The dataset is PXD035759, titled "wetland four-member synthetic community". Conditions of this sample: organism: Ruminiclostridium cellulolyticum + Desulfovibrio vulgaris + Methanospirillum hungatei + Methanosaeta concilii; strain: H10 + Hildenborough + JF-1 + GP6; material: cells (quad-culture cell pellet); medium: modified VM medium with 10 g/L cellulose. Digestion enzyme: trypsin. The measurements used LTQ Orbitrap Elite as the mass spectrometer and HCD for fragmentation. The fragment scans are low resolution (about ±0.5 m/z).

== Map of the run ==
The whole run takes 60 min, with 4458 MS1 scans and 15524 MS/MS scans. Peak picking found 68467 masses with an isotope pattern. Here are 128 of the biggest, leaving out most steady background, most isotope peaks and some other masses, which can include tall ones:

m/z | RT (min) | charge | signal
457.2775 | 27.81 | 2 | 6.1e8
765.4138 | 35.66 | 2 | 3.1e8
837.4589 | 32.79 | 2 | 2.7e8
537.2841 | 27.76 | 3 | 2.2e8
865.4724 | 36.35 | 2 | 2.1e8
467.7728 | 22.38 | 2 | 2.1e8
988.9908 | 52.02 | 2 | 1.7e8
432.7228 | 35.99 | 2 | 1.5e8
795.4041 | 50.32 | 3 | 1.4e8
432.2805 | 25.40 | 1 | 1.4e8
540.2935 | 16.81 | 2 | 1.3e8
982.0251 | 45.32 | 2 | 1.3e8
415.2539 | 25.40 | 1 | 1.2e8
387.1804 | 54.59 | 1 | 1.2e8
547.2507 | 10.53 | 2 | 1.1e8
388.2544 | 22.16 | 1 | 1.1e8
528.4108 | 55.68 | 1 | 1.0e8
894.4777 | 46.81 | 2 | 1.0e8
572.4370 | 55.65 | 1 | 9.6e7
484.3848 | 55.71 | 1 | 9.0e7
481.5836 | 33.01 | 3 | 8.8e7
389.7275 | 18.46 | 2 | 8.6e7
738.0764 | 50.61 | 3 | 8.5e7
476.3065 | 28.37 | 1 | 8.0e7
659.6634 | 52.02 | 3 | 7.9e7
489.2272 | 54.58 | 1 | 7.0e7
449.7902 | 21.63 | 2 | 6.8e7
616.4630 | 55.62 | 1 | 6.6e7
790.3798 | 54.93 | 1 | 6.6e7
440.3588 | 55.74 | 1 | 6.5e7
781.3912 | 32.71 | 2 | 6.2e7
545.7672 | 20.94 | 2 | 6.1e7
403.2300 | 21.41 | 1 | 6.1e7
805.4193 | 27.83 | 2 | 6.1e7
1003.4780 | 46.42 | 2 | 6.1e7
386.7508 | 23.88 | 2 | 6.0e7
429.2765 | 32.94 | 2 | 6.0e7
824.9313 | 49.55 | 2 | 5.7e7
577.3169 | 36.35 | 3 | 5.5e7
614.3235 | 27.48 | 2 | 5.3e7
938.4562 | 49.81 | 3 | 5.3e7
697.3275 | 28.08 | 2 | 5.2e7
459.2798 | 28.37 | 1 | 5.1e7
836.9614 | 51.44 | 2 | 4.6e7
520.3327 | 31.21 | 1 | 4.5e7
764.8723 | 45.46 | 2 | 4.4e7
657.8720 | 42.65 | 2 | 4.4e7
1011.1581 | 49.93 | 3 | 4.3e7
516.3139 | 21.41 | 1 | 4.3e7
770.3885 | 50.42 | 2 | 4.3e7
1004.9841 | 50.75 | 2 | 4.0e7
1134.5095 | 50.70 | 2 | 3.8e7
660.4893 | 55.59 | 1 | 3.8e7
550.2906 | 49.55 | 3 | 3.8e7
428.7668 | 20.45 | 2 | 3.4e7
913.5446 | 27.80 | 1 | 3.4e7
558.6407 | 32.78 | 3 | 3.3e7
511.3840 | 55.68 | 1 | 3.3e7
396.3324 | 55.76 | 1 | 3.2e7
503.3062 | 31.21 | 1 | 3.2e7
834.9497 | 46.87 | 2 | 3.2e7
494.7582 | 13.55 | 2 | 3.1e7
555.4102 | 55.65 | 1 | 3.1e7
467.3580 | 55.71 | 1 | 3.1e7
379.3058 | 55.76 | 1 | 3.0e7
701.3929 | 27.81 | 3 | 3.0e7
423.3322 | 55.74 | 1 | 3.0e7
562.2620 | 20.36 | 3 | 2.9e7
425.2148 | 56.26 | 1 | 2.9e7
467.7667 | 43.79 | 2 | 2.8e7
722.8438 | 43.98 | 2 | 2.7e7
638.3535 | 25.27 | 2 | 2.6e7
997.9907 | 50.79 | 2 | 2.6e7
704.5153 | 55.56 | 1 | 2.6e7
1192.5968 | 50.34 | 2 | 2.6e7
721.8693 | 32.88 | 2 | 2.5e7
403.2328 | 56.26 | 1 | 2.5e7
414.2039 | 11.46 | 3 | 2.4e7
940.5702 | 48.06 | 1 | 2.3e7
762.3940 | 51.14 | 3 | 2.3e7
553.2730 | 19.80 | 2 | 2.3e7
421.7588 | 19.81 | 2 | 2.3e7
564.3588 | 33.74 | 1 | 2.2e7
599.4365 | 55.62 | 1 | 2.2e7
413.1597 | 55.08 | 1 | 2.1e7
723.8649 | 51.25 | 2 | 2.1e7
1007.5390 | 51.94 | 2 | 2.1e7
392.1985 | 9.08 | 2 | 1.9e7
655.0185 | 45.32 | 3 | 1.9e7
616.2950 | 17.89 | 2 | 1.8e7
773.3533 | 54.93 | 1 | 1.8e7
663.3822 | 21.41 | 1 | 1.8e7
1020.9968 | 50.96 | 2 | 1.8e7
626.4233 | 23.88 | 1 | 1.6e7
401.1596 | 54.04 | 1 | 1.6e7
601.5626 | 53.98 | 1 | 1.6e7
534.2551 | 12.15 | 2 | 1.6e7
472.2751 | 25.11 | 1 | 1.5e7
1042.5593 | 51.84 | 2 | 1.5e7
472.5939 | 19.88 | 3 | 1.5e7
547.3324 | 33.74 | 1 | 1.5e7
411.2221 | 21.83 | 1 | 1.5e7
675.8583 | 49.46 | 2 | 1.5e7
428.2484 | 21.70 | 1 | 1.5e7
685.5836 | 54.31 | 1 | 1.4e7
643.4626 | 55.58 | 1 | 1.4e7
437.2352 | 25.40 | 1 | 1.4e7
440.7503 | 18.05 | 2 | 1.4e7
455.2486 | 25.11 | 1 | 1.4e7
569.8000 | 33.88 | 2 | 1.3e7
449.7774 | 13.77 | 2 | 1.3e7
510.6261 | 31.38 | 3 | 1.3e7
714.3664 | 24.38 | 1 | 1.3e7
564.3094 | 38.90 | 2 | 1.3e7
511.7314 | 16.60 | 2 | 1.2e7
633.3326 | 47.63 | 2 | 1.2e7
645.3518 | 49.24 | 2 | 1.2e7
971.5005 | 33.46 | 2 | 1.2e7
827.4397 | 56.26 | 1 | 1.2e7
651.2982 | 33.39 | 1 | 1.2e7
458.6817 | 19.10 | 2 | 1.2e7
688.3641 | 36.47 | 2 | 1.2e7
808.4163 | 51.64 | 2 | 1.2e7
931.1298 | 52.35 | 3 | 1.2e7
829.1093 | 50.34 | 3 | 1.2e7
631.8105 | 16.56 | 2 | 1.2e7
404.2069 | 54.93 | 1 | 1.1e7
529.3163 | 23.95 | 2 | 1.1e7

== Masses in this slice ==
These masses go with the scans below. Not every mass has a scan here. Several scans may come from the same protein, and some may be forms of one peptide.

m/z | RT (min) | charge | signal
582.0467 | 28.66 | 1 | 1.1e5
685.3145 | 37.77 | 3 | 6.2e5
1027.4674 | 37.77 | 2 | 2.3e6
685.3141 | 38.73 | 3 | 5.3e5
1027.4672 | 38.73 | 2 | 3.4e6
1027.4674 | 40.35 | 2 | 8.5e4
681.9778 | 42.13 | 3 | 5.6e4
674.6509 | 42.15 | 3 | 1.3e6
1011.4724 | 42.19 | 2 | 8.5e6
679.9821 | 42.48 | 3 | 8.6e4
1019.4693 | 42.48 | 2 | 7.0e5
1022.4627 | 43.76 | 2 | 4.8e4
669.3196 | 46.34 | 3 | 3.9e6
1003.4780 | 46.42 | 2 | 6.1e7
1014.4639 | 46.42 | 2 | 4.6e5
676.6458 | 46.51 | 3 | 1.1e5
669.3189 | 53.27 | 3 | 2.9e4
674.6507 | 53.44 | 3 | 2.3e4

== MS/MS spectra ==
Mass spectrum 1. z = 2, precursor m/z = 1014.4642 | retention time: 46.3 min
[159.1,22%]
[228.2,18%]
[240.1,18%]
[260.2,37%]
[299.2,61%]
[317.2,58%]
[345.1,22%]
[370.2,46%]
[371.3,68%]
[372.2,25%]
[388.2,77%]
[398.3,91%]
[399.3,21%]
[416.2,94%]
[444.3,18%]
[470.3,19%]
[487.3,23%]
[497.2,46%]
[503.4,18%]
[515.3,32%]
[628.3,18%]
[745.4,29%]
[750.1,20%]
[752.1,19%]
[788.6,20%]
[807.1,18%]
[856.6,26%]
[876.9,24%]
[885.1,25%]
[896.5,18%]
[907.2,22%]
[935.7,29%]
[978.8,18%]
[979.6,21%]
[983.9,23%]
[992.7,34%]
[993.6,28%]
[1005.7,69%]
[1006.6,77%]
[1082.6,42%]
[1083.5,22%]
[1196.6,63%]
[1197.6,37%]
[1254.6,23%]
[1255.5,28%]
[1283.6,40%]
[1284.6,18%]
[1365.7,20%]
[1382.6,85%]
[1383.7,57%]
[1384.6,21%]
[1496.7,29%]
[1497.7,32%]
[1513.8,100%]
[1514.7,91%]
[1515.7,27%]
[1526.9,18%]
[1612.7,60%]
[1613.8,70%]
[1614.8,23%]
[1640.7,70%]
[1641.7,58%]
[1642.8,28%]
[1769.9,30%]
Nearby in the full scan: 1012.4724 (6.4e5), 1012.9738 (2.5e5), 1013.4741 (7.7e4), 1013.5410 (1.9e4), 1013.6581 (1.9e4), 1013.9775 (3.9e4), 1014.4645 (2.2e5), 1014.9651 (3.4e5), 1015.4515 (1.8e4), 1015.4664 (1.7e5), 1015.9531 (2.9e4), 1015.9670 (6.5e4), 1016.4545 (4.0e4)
Matches:
1. ASGTVVMWNWENQDQLK and a sodium ion in place of a proton (+21.982 Da), position not fixed by the fragments, 90%
From: Extracellular solute-binding protein family 1 (Ccel_2112, B8I424)
Explained peaks:
1513.8 → y_11
416.2 → b_5
1514.7 → y_11 isotope
398.3 → b_5-H2O
1382.6 → y_10
388.2 → y_3
1640.7 → b_14
1613.8 → y_12 isotope
1005.7 → precursor-H2O++
371.3 → y_3-NH3
1196.6 → y_9
299.2 → b_4-H2O
1612.7 → y_12
317.2 → b_4
1641.7 → b_14 isotope
1383.7 → y_10 isotope
497.2 → b_6-H2O
370.2 → y_3-H2O
1082.6 → y_8
1283.6 → b_11
1197.6 → y_9 isotope
260.2 → y_2
515.3 → b_6
745.4 → y_6
935.7 → y_15++
1496.7 → y_11-NH3
856.6 → y_13++
372.2 → y_3-NH3 isotope
487.3 → a_6
1083.5 → y_8 isotope
907.2 → y_14++
399.3 → b_5-H2O isotope
1365.7 → y_10-NH3
896.5 → y_7
503.4 → y_4
628.3 → b_7-H2O
807.1 → y_12++
1284.6 → b_11 isotope

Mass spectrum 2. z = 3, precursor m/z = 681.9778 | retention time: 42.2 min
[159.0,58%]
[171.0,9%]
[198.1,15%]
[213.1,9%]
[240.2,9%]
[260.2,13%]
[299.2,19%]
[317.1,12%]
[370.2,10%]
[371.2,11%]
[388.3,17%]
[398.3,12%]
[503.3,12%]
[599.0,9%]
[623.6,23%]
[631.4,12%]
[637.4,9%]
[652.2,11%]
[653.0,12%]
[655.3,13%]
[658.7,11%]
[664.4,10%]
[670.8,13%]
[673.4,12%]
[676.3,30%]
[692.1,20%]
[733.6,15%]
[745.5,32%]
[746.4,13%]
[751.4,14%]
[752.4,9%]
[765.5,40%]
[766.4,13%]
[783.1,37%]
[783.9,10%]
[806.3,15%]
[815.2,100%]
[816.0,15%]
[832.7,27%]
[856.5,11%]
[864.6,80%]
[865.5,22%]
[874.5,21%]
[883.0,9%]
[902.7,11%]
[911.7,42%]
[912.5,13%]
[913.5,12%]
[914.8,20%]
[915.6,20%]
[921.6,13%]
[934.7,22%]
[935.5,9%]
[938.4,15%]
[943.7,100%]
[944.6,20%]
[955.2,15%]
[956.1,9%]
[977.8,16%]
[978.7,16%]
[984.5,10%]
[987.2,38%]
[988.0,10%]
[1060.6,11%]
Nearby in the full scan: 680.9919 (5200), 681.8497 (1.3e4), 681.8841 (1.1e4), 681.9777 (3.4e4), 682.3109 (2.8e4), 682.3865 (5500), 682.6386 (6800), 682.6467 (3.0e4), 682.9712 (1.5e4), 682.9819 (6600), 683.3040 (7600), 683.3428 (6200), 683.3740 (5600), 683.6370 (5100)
Matches: no reliable match

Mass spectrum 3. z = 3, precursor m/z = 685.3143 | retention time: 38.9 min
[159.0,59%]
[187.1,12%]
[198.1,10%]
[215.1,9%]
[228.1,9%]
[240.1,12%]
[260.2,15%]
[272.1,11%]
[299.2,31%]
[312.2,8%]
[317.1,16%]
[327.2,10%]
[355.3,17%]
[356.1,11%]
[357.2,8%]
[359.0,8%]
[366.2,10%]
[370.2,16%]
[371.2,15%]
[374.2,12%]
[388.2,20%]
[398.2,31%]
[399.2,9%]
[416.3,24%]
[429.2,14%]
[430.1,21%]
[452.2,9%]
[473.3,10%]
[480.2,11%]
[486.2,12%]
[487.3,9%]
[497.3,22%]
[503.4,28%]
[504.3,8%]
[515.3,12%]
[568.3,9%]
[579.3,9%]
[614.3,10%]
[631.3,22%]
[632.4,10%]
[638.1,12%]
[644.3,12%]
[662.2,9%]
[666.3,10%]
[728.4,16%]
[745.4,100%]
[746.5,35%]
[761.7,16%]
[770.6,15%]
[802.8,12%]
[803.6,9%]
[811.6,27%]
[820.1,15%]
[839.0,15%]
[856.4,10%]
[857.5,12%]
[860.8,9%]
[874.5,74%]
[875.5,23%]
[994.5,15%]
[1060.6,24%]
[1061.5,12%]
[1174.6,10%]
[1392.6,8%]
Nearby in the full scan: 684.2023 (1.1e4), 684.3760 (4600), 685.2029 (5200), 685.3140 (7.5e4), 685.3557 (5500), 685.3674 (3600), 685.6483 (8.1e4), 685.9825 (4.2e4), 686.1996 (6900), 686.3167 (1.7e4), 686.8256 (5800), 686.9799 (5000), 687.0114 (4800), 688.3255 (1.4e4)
Relative to scan 1, the neutral mass is about 26.01 Da heavier. Recurring here: that scan's b_4, b_5, b_6, y_2, y_3, y_4 and y_6. Moved by the same mass, divided by the ion's charge: that scan's y_12++ to 820.1.
Matches:
1. ASGTVVM(ox)W(diox)NWENQDQLK, 85%
From: Extracellular solute-binding protein family 1 (Ccel_2112, B8I424)
Explained peaks:
745.4 → y_6
874.5 → y_7
746.5 → y_6 isotope
398.2 → b_5-H2O
299.2 → b_4-H2O
503.4 → y_4
416.3 → b_5
1060.6 → y_8
875.5 → y_7 isotope
631.3 → y_5
497.3 → b_6-H2O
388.2 → y_3
317.1 → b_4
728.4 → y_6-NH3
820.1 → y_12++
260.2 → y_2
994.5 → b_9
770.6 → y_11++
1061.5 → y_8 isotope
515.3 → b_6
644.3 → b_7-H2O
857.5 → y_7-NH3
1174.6 → y_9
856.4 → y_7-H2O
632.4 → y_5 isotope
198.1 → b_3-H2O
399.2 → b_5-H2O isotope
1392.6 → y_10
504.3 → y_4 isotope

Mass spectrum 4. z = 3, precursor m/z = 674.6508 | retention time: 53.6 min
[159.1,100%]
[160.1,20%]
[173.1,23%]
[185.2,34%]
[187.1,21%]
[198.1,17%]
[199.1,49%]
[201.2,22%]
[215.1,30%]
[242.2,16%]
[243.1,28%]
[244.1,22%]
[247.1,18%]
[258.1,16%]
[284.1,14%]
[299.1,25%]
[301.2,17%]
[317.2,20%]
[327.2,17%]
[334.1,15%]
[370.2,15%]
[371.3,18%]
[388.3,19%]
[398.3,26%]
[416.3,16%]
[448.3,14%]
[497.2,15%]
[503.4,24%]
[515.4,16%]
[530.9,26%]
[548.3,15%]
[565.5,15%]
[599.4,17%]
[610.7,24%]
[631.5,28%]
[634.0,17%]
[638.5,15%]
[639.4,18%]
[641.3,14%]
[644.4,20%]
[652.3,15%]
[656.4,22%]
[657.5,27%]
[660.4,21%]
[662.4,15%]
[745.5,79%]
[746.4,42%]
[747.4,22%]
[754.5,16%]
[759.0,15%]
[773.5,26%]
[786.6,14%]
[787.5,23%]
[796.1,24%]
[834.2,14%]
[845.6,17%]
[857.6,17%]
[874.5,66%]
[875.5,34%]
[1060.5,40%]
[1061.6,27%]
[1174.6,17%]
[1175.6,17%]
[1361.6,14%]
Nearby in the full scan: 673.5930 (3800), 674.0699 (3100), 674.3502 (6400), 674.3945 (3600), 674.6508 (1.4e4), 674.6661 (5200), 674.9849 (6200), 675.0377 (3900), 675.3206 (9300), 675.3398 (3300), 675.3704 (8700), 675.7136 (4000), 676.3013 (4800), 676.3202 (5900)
Compared with scan 3, this peptide measures about 31.99 Da lighter. The peaks in common include that scan's b_6, y_3, y_4, y_5, y_6, y_7, y_8 and y_9. Shifted by that mass, divided by the ion's charge: scan 3's y_11++ to 754.5.
Matches:
1. ASGTVVM(ox)WNWENQDQLK, 99%
From: Extracellular solute-binding protein family 1 (Ccel_2112, B8I424)
Explained peaks:
745.5 → y_6
874.5 → y_7
746.4 → y_6 isotope
1060.5 → y_8
875.5 → y_7 isotope
631.5 → y_5
1061.6 → y_8 isotope
398.3 → b_5-H2O
530.9 → y_8++
299.1 → b_4-H2O
503.4 → y_4
317.2 → b_4
644.4 → b_7-H2O
388.3 → y_3
371.3 → y_3-NH3
639.4 → b_11++
198.1 → b_3-H2O
1174.6 → y_9
754.5 → y_11++
416.3 → b_5
515.4 → b_6
662.4 → b_7

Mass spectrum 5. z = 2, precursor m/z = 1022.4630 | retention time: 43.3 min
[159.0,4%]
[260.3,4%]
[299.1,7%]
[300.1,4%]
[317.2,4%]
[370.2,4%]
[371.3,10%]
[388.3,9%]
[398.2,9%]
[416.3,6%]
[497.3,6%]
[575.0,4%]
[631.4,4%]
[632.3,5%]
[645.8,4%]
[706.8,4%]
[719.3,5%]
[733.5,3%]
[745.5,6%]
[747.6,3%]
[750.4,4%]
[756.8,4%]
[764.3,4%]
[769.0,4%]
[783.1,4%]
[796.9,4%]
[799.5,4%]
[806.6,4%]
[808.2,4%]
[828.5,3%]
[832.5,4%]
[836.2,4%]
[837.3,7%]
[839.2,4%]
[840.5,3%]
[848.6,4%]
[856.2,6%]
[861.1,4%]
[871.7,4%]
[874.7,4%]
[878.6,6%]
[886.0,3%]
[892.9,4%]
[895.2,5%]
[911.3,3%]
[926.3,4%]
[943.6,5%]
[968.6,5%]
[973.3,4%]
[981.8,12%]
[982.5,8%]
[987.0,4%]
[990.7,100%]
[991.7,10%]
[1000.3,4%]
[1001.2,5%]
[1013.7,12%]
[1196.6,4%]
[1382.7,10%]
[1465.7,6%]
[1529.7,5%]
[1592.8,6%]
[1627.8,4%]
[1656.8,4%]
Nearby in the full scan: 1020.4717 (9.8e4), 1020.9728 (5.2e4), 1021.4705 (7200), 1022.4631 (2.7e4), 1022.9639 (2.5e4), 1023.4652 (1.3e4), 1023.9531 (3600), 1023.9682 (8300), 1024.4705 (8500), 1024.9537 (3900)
Against scan 1, the neutral mass is about 16.00 Da heavier. The peaks in common include scan 1's b_4, b_5, y_2, y_3, y_6, y_9 and y_10. Moved by the same mass, divided by the ion's charge: scan 1's b_14 to 1656.8, y_11 to 1529.7, y_15++ to 943.6.
Matches:
1. ASGTVVM(ox)WNWENQDQLK and a sodium ion in place of a proton (+21.982 Da), position not fixed by the fragments, 90%
From: Extracellular solute-binding protein family 1 (Ccel_2112, B8I424)
Explained peaks:
1013.7 → precursor-H2O++
1382.7 → y_10
371.3 → y_3-NH3
398.2 → b_5-H2O
388.3 → y_3
299.1 → b_4-H2O
497.3 → b_6-H2O
745.5 → y_6
416.3 → b_5
943.6 → y_15++
1529.7 → y_11
987.0 → y_16++
260.3 → y_2
370.2 → y_3-H2O
317.2 → b_4
631.4 → y_5
848.6 → b_8
1656.8 → b_14
1196.6 → y_9

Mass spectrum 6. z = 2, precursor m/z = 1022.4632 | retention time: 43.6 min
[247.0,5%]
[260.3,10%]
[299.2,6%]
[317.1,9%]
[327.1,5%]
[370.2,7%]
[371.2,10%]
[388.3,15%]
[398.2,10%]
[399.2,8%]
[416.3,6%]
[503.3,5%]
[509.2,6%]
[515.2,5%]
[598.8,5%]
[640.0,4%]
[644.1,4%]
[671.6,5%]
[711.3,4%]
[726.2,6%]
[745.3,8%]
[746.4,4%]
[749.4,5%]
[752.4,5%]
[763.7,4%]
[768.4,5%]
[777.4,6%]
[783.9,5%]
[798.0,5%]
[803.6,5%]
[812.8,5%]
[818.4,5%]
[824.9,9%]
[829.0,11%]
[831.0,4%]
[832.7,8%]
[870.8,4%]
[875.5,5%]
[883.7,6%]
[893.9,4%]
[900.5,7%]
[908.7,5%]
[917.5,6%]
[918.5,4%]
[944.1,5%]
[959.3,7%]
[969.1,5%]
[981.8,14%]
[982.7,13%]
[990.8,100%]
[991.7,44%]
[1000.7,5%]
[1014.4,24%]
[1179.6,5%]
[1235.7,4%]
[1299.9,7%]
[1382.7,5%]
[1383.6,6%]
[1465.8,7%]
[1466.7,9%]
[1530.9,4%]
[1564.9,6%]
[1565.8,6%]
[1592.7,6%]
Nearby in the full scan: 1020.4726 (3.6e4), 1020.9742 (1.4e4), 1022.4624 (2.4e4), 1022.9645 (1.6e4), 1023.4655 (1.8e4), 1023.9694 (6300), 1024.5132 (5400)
The same precursor as scan 5 and at about the same time. The peaks in common include scan 5's b_4, b_5, y_2, y_3, y_6 and y_10.
Matches:
1. ASGTVVM(ox)WNWENQDQLK with a sodium ion in place of a proton (+21.982 Da); the site is not settled, 90%
From: Extracellular solute-binding protein family 1 (Ccel_2112, B8I424)
Explained peaks:
1014.4 → precursor-NH3++
388.3 → y_3
371.2 → y_3-NH3
398.2 → b_5-H2O
260.3 → y_2
317.1 → b_4
745.3 → y_6
370.2 → y_3-H2O
299.2 → b_4-H2O
416.3 → b_5
503.3 → y_4
515.2 → b_6
598.8 → y_9++
1382.7 → y_10
1179.6 → y_9-NH3
746.4 → y_6 isotope

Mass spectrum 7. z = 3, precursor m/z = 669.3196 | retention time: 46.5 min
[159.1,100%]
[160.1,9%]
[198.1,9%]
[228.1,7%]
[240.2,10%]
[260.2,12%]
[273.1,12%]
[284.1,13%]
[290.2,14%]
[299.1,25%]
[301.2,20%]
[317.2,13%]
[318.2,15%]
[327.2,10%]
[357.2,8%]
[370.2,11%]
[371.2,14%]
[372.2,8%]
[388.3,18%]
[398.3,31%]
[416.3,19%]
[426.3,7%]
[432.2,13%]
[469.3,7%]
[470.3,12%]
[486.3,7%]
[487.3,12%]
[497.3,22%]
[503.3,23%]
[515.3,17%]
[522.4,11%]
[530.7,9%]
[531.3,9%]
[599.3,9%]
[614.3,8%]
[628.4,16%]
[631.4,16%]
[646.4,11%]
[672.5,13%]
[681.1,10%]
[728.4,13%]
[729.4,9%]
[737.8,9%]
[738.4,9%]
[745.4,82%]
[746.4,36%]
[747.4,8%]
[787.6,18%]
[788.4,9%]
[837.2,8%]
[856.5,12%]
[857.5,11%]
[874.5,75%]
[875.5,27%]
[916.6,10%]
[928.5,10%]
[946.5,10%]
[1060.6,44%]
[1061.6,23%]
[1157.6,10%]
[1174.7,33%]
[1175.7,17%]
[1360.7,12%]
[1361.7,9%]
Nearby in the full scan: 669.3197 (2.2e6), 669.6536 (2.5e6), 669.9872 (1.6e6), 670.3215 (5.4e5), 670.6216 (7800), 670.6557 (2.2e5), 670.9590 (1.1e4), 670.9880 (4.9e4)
Against scan 4, this peptide measures about 15.99 Da lighter. Shared peaks include scan 4's y_3, y_4, y_5, y_6, y_7, y_8, y_8++ and y_9. Shifted by that mass: that scan's b_7 to 646.4.
Matches:
1. ASGTVVMWNWENQDQLK, 99%
From: Extracellular solute-binding protein family 1 (Ccel_2112, B8I424)
Explained peaks:
745.4 → y_6
874.5 → y_7
1060.6 → y_8
1174.7 → y_9
398.3 → b_5-H2O
875.5 → y_7 isotope
299.1 → b_4-H2O
503.3 → y_4
1061.6 → y_8 isotope
497.3 → b_6-H2O
416.3 → b_5
388.3 → y_3
1175.7 → y_9 isotope
515.3 → b_6
628.4 → b_7-H2O
631.4 → y_5
371.2 → y_3-NH3
317.2 → b_4
728.4 → y_6-NH3
260.2 → y_2
1360.7 → y_10
856.5 → y_7-H2O
370.2 → y_3-H2O
646.4 → b_7
946.5 → b_9
1157.6 → y_9-NH3
681.1 → y_10++
928.5 → b_9-H2O
530.7 → y_8++
198.1 → b_3-H2O
1361.7 → y_10 isotope
614.3 → y_5-NH3
486.3 → y_4-NH3

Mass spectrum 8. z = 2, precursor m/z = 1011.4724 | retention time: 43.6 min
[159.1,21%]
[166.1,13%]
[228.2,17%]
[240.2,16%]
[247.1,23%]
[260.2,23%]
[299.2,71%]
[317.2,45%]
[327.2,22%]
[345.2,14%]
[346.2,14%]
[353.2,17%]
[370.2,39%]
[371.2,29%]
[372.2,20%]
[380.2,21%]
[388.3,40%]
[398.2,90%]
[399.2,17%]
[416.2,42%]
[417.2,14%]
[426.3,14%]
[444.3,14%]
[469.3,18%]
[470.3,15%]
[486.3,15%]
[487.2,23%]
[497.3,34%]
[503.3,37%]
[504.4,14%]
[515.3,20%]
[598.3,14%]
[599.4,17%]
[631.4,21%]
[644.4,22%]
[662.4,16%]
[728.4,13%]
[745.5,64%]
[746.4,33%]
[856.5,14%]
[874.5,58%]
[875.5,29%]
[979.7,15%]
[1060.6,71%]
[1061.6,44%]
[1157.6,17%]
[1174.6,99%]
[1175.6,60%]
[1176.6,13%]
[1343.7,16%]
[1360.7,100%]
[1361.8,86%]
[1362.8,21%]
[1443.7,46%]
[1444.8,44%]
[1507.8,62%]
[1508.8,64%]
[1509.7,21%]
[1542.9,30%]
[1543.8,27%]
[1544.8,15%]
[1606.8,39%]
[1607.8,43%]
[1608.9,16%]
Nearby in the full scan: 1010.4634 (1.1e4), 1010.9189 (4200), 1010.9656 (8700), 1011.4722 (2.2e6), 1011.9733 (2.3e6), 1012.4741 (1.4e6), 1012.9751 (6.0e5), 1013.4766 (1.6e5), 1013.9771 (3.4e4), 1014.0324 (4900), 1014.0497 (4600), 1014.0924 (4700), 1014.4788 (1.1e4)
Same neutral mass as scan 4, in a different charge state, but 10 min earlier. Recurring here: that scan's b_7, y_3, y_4, y_5, y_6, y_7, y_8 and y_9.
Matches:
1. ASGTVVM(ox)WNWENQDQLK, 99%
From: Extracellular solute-binding protein family 1 (Ccel_2112, B8I424)
Explained peaks:
1360.7 → y_10
1174.6 → y_9
398.2 → b_5-H2O
1361.8 → y_10 isotope
299.2 → b_4-H2O
1060.6 → y_8
745.5 → y_6
1508.8 → y_11 isotope
1507.8 → y_11
1175.6 → y_9 isotope
874.5 → y_7
317.2 → b_4
1061.6 → y_8 isotope
1607.8 → y_12 isotope
416.2 → b_5
388.3 → y_3
1606.8 → y_12
370.2 → y_3-H2O
503.3 → y_4
497.3 → b_6-H2O
746.4 → y_6 isotope
875.5 → y_7 isotope
260.2 → y_2
644.4 → b_7-H2O
631.4 → y_5
515.3 → b_6
1157.6 → y_9-NH3
399.2 → b_5-H2O isotope
1343.7 → y_10-NH3
662.4 → b_7
486.3 → y_4-NH3
504.4 → y_4 isotope
856.5 → y_7-H2O
417.2 → b_5 isotope
728.4 → y_6-NH3

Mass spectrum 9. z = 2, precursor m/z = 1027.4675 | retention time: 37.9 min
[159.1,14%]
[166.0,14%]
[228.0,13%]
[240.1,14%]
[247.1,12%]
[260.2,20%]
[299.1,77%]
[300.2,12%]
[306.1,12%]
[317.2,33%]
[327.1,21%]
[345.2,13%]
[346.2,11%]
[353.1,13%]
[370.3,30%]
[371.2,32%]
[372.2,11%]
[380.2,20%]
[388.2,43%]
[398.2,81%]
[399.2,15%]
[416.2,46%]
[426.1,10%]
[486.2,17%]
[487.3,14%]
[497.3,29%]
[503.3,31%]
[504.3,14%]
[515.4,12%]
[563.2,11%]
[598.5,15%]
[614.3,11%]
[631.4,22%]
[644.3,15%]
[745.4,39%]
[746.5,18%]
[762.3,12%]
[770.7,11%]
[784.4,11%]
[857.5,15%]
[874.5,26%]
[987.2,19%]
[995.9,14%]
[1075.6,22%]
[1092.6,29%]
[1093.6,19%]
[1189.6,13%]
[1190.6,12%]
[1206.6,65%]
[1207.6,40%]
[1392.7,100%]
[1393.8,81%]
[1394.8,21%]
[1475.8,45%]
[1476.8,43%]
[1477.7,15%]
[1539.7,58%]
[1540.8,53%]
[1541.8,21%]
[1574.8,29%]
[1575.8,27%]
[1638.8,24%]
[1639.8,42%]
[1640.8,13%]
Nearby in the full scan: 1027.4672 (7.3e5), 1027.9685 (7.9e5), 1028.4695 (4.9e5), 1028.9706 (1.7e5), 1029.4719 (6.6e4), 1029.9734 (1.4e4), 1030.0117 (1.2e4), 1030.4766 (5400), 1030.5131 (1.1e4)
Same neutral mass as scan 3, at another charge. A modification may sit on another residue here, which would move the fragments between the two sites. Shared peaks include scan 3's y_2, y_3, y_4, y_5, y_6, y_7, y_10 and y_11++.
Matches:
1. ASGTVVM(ox)WNW(diox)ENQDQLK, 90%
From: Extracellular solute-binding protein family 1 (Ccel_2112, B8I424)
Explained peaks:
1392.7 → y_10
398.2 → b_5-H2O
1393.8 → y_10 isotope
299.1 → b_4-H2O
1206.6 → y_9
1539.7 → y_11
1540.8 → y_11 isotope
416.2 → b_5
388.2 → y_3
1207.6 → y_9 isotope
745.4 → y_6
317.2 → b_4
371.2 → y_3-NH3
503.3 → y_4
370.3 → y_3-H2O
1092.6 → y_8
497.3 → b_6-H2O
874.5 → y_7
1638.8 → y_12
631.4 → y_5
1075.6 → y_8-NH3
260.2 → y_2
1093.6 → y_8 isotope
746.5 → y_6 isotope
644.3 → b_7-H2O
857.5 → y_7-NH3
399.2 → b_5-H2O isotope
1189.6 → y_9-NH3
515.4 → b_6
1190.6 → y_9-NH3 isotope
770.7 → y_11++
372.2 → y_3-NH3 isotope
614.3 → y_5-NH3

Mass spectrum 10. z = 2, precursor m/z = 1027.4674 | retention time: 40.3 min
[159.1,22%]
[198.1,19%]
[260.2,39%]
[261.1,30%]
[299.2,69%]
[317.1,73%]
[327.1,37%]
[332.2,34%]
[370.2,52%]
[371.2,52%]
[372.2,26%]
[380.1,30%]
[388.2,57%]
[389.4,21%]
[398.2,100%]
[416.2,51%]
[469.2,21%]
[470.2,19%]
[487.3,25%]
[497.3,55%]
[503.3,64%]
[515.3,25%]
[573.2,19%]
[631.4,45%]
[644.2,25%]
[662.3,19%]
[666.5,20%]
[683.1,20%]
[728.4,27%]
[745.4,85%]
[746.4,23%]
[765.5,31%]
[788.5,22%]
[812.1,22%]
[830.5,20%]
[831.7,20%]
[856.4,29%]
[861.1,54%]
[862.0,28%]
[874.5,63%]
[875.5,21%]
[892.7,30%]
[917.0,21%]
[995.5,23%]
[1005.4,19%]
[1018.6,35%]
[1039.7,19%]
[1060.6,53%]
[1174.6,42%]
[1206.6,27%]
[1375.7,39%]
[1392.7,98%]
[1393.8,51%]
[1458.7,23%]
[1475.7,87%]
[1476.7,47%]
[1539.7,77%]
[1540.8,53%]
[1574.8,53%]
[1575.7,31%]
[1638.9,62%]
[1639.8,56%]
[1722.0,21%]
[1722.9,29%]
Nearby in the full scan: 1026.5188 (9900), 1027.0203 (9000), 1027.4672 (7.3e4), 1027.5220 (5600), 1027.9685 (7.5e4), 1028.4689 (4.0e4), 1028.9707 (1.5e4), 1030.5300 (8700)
Same precursor as scan 9, but 2 min later. A modification may sit on another residue here, which would move the fragments between the two sites. Recurring here: that scan's y_3, y_4, y_5, y_6, y_7, y_10, y_11 and y_12.
Matches:
1. ASGTVVM(ox)W(diox)NWENQDQLK, 75%
2. ASGTVVM(ox)WNW(diox)ENQDQLK, 10%
From: Extracellular solute-binding protein family 1 (Ccel_2112, B8I424)
Explained peaks, assuming the first:
398.2 → b_5-H2O
1392.7 → y_10
745.4 → y_6
1539.7 → y_11
317.1 → b_4
299.2 → b_4-H2O
503.3 → y_4
874.5 → y_7
1638.9 → y_12
388.2 → y_3
1639.8 → y_12 isotope
497.3 → b_6-H2O
1540.8 → y_11 isotope
1060.6 → y_8
416.2 → b_5
1393.8 → y_10 isotope
631.4 → y_5
1174.6 → y_9
260.2 → y_2
1018.6 → precursor-H2O++
856.4 → y_7-H2O
728.4 → y_6-NH3
644.2 → b_7-H2O
487.3 → a_6
515.3 → b_6
746.4 → y_6 isotope
389.4 → y_3 isotope
875.5 → y_7 isotope
662.3 → b_7
198.1 → b_3-H2O

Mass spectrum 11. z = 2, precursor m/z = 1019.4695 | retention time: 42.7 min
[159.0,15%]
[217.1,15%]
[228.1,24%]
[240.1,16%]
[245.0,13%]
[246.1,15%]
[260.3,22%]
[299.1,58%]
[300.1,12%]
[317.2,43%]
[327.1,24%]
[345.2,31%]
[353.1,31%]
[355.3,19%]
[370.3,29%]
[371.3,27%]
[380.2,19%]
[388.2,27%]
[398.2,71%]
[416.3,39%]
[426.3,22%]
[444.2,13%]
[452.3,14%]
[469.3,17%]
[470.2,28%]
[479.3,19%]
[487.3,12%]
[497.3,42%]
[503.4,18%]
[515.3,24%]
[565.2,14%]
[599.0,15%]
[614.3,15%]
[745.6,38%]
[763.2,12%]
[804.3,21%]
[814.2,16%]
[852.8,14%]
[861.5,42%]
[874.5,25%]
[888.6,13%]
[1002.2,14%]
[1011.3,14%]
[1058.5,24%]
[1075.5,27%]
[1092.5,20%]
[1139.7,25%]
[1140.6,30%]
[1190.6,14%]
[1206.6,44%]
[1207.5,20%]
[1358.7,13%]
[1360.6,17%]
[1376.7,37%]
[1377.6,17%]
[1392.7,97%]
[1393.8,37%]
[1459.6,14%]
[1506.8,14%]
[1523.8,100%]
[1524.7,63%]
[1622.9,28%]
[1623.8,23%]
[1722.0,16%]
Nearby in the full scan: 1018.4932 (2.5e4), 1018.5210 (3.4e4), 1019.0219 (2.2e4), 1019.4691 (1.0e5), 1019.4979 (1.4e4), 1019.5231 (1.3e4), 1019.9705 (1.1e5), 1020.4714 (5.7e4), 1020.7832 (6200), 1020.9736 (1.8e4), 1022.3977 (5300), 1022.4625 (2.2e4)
Relative to scan 9, this peptide measures about 16.00 Da lighter. The peaks in common include scan 9's b_6, y_2, y_4, y_6, y_7, y_8, y_9 and y_10. Shifted by that mass: that scan's y_11 to 1523.8, y_12 to 1622.9.
Matches:
1. ASGTVVMWNW(diox)ENQDQLK, 90%
From: Extracellular solute-binding protein family 1 (Ccel_2112, B8I424)
Explained peaks:
1523.8 → y_11
1392.7 → y_10
398.2 → b_5-H2O
1524.7 → y_11 isotope
1206.6 → y_9
317.2 → b_4
497.3 → b_6-H2O
861.5 → y_13++
416.3 → b_5
745.6 → y_6
1393.8 → y_10 isotope
370.3 → y_3-H2O
1622.9 → y_12
1075.5 → y_8-NH3
388.2 → y_3 or a_5
874.5 → y_7
515.3 → b_6
1623.8 → y_12 isotope
260.3 → y_2
1092.5 → y_8
1207.5 → y_9 isotope
503.4 → y_4
1722.0 → y_13
614.3 → y_5-NH3
1506.8 → y_11-NH3
487.3 → a_6

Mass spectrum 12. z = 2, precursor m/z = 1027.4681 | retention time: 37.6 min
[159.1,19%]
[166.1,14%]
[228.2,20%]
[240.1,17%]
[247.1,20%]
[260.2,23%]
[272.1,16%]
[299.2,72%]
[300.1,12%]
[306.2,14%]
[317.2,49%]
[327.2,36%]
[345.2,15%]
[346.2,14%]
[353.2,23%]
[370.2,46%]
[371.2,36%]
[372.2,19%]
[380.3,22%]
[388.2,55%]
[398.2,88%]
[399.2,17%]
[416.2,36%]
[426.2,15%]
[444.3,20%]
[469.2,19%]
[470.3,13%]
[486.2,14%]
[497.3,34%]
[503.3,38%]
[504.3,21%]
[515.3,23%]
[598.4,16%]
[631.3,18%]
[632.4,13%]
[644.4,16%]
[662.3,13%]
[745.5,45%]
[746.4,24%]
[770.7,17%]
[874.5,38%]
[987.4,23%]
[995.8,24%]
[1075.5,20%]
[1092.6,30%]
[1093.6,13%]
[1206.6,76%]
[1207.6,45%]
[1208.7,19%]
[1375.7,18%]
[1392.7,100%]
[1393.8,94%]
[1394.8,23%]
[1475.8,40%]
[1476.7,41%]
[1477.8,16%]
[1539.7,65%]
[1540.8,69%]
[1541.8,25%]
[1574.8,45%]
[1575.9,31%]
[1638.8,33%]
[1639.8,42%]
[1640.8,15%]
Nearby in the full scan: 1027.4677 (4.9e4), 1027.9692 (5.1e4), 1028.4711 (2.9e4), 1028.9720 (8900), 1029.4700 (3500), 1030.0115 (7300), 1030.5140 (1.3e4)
The same neutral mass as scan 3, in a different charge state. A modification may sit on another residue here, which would move the fragments between the two sites. The peaks in common include scan 3's y_2, y_3, y_4, y_5, y_6, y_7, y_10 and y_11++.
Matches:
1. ASGTVVM(ox)WNW(diox)ENQDQLK, 90%
From: Extracellular solute-binding protein family 1 (Ccel_2112, B8I424)
Explained peaks:
1392.7 → y_10
1393.8 → y_10 isotope
398.2 → b_5-H2O
1206.6 → y_9
299.2 → b_4-H2O
1540.8 → y_11 isotope
1539.7 → y_11
388.2 → y_3
317.2 → b_4
370.2 → y_3-H2O
745.5 → y_6
1207.6 → y_9 isotope
503.3 → y_4
874.5 → y_7
416.2 → b_5
497.3 → b_6-H2O
1638.8 → y_12
1092.6 → y_8
746.4 → y_6 isotope
260.2 → y_2
515.3 → b_6
1075.5 → y_8-NH3
631.3 → y_5
1375.7 → y_10-NH3
770.7 → y_11++
399.2 → b_5-H2O isotope
644.4 → b_7-H2O
486.2 → y_4-NH3
1093.6 → y_8 isotope
662.3 → b_7

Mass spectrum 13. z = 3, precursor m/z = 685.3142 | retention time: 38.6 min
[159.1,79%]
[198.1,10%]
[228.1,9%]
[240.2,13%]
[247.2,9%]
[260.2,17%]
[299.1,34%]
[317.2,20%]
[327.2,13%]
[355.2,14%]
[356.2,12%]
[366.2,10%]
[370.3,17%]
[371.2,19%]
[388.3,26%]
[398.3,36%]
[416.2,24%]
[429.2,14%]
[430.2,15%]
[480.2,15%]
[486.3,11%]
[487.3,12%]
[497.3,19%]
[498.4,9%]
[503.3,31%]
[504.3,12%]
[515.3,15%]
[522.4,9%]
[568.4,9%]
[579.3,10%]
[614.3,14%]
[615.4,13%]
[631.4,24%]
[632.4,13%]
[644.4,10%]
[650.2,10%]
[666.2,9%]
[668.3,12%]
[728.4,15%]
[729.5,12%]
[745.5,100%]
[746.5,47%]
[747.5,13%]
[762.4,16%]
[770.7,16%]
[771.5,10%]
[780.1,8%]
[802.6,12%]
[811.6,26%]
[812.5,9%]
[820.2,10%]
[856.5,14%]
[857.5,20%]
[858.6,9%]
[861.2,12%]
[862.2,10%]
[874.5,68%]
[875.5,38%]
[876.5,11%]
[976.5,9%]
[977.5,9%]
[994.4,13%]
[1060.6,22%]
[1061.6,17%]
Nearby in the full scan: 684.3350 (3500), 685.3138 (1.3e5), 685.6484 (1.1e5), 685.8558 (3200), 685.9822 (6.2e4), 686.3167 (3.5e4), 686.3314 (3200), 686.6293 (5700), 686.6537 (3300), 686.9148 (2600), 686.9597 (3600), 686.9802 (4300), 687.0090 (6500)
The same precursor as scan 3 and at about the same time. The peaks in common include scan 3's y_3, y_4, y_5, y_6, y_7, y_8, y_11++ and y_12++.
Matches:
1. ASGTVVM(ox)W(diox)NWENQDQLK, 85%
From: Extracellular solute-binding protein family 1 (Ccel_2112, B8I424)
Explained peaks:
745.5 → y_6
874.5 → y_7
746.5 → y_6 isotope
875.5 → y_7 isotope
398.3 → b_5-H2O
299.1 → b_4-H2O
503.3 → y_4
388.3 → y_3
631.4 → y_5
416.2 → b_5
1060.6 → y_8
857.5 → y_7-NH3
317.2 → b_4
497.3 → b_6-H2O
260.2 → y_2
1061.6 → y_8 isotope
370.3 → y_3-H2O
770.7 → y_11++
515.3 → b_6
728.4 → y_6-NH3
856.5 → y_7-H2O
632.4 → y_5 isotope
994.4 → b_9
504.3 → y_4 isotope
487.3 → a_6
486.3 → y_4-NH3
820.2 → y_12++
644.4 → b_7-H2O
858.6 → y_7-NH3 isotope
498.4 → b_6-H2O isotope
976.5 → b_9-H2O

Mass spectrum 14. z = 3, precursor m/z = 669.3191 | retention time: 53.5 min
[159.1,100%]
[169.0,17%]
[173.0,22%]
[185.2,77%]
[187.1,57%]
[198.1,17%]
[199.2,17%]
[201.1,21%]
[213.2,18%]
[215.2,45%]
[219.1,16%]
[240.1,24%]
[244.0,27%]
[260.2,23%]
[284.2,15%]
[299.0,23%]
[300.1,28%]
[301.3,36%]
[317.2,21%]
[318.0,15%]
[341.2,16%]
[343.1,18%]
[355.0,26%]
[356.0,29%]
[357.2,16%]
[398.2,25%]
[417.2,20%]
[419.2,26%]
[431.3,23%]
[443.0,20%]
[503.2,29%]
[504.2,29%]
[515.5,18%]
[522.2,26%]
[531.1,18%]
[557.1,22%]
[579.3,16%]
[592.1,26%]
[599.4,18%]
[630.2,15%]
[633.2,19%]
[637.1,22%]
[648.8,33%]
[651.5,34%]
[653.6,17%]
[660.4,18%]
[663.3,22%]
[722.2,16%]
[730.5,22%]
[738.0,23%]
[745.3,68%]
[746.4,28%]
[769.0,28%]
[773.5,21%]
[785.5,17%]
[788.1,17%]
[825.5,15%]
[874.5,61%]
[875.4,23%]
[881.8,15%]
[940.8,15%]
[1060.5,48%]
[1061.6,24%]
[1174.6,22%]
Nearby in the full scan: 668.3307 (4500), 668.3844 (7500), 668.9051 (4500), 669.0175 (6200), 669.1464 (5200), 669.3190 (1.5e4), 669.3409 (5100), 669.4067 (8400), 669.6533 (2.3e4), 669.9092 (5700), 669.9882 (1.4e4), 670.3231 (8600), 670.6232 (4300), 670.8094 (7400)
Same precursor as scan 7, but 7 min later. The peaks in common include that scan's b_4, y_2, y_4, y_6, y_7, y_8, y_8++ and y_9.
Matches:
1. ASGTVVMWNWENQDQLK, 99%
From: Extracellular solute-binding protein family 1 (Ccel_2112, B8I424)
Explained peaks:
745.3 → y_6
874.5 → y_7
1060.5 → y_8
503.2 → y_4
398.2 → b_5-H2O
1061.6 → y_8 isotope
260.2 → y_2
875.4 → y_7 isotope
663.3 → precursor-H2O+++
1174.6 → y_9
317.2 → b_4
417.2 → b_8++
531.1 → y_8++
198.1 → b_3-H2O

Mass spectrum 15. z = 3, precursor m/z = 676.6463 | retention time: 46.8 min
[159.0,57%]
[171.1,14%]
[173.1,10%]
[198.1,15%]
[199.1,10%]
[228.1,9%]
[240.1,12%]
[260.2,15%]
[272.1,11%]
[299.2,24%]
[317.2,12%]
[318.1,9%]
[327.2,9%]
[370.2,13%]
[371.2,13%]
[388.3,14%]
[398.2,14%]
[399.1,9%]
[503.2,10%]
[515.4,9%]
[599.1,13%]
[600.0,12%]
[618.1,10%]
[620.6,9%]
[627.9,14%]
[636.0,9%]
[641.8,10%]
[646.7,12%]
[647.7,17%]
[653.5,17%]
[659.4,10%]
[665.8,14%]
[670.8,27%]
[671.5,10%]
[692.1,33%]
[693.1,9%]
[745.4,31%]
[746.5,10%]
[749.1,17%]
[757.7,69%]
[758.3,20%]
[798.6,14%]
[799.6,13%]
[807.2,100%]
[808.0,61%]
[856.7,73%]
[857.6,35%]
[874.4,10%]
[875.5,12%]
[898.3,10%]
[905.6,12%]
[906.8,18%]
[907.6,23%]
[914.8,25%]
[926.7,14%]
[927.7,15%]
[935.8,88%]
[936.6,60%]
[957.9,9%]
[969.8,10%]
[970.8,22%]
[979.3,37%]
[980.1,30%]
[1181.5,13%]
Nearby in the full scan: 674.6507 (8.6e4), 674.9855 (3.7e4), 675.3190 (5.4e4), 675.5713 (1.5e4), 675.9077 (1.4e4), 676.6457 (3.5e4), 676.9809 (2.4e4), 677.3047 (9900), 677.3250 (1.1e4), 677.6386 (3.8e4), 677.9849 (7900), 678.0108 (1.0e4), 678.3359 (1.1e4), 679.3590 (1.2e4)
Same neutral mass as scan 1, in a different charge state and at about the same time. The peaks in common include scan 1's b_6, y_2, y_3, y_4, y_6, y_12++, y_13++ and y_15++.
Matches:
1. ASGTVVMWNWENQDQLK with a sodium ion in place of a proton (+21.982 Da); the site is not settled, 90%
From: Extracellular solute-binding protein family 1 (Ccel_2112, B8I424)
Explained peaks:
807.2 → y_12++
935.8 → y_15++
856.7 → y_13++
757.7 → y_11++
979.3 → y_16++
692.1 → y_10++
745.4 → y_6
670.8 → precursor-H2O+++
299.2 → b_4-H2O
198.1 → b_3-H2O
260.2 → y_2
388.3 → y_3
398.2 → b_5-H2O
599.1 → y_9++
371.2 → y_3-NH3
370.2 → y_3-H2O
317.2 → b_4
503.2 → y_4
746.5 → y_6 isotope
515.4 → b_6

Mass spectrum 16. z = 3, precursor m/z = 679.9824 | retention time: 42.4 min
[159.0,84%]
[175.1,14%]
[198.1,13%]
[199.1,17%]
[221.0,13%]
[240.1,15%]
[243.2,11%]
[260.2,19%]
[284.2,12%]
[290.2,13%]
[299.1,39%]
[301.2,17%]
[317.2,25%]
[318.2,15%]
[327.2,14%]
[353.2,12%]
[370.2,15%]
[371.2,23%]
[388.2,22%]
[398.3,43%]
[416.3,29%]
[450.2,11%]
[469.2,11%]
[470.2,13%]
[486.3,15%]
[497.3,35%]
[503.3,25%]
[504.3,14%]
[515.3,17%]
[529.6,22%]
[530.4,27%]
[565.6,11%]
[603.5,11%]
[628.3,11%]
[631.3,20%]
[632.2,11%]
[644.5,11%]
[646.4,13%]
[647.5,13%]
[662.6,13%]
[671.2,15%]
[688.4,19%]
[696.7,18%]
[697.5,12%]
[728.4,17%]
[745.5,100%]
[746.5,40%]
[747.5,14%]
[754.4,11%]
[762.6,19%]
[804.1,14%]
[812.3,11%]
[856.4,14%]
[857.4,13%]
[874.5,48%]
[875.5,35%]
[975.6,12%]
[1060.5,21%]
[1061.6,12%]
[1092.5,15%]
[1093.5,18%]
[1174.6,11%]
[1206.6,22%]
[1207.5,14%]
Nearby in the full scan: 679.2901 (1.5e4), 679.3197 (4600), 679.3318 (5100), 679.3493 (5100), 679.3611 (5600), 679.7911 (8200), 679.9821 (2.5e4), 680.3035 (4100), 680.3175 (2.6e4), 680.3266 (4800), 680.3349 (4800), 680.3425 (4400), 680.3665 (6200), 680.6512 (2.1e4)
Matches:
1. ASGTVVMWNW(diox)ENQDQLK, 45%
2. ASGTVVMW(diox)NWENQDQLK, 40%
From: Extracellular solute-binding protein family 1 (Ccel_2112, B8I424)
Explained peaks, assuming the first:
745.5 → y_6
874.5 → y_7
398.3 → b_5-H2O
746.5 → y_6 isotope
299.1 → b_4-H2O
497.3 → b_6-H2O
416.3 → b_5
317.2 → b_4
503.3 → y_4
388.2 → y_3
1206.6 → y_9
631.3 → y_5
260.2 → y_2
762.6 → y_11++
696.7 → y_10++
728.4 → y_6-NH3
515.3 → b_6
1092.5 → y_8
486.3 → y_4-NH3
856.4 → y_7-H2O
1207.5 → y_9 isotope
646.4 → b_7
198.1 → b_3-H2O
243.2 → y_2-NH3
632.2 → y_5 isotope

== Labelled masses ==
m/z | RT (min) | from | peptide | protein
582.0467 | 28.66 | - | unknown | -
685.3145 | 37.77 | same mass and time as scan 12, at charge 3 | ASGTVVM(ox)WNW(diox)ENQDQLK | Extracellular solute-binding protein family 1 (B8I424)
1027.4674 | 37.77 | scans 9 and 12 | ASGTVVM(ox)WNW(diox)ENQDQLK | Extracellular solute-binding protein family 1 (B8I424)
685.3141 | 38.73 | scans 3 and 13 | ASGTVVM(ox)W(diox)NWENQDQLK | Extracellular solute-binding protein family 1 (B8I424)
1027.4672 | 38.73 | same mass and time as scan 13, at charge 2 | ASGTVVM(ox)W(diox)NWENQDQLK | Extracellular solute-binding protein family 1 (B8I424)
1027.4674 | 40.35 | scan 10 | ASGTVVM(ox)W(diox)NWENQDQLK (site uncertain) | Extracellular solute-binding protein family 1 (B8I424)
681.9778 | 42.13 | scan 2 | unknown | -
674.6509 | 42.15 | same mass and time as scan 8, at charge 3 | ASGTVVM(ox)WNWENQDQLK | Extracellular solute-binding protein family 1 (B8I424)
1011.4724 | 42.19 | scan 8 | ASGTVVM(ox)WNWENQDQLK | Extracellular solute-binding protein family 1 (B8I424)
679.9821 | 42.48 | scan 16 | ASGTVVMWNW(diox)ENQDQLK (site uncertain) | Extracellular solute-binding protein family 1 (B8I424)
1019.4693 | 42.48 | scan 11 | ASGTVVMWNW(diox)ENQDQLK | Extracellular solute-binding protein family 1 (B8I424)
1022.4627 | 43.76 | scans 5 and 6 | ASGTVVM(ox)WNWENQDQLK plus a sodium ion in place of a proton (+21.982 Da), site not determined | Extracellular solute-binding protein family 1 (B8I424)
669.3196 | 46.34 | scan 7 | ASGTVVMWNWENQDQLK | Extracellular solute-binding protein family 1 (B8I424)
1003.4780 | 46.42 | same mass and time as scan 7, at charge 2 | ASGTVVMWNWENQDQLK | Extracellular solute-binding protein family 1 (B8I424)
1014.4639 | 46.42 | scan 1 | ASGTVVMWNWENQDQLK plus a sodium ion in place of a proton (+21.982 Da), site not determined | Extracellular solute-binding protein family 1 (B8I424)
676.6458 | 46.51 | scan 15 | ASGTVVMWNWENQDQLK with a sodium ion in place of a proton (+21.982 Da); the site is not settled | Extracellular solute-binding protein family 1 (B8I424)
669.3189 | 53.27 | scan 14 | ASGTVVMWNWENQDQLK | Extracellular solute-binding protein family 1 (B8I424)
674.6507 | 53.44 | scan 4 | ASGTVVM(ox)WNWENQDQLK | Extracellular solute-binding protein family 1 (B8I424)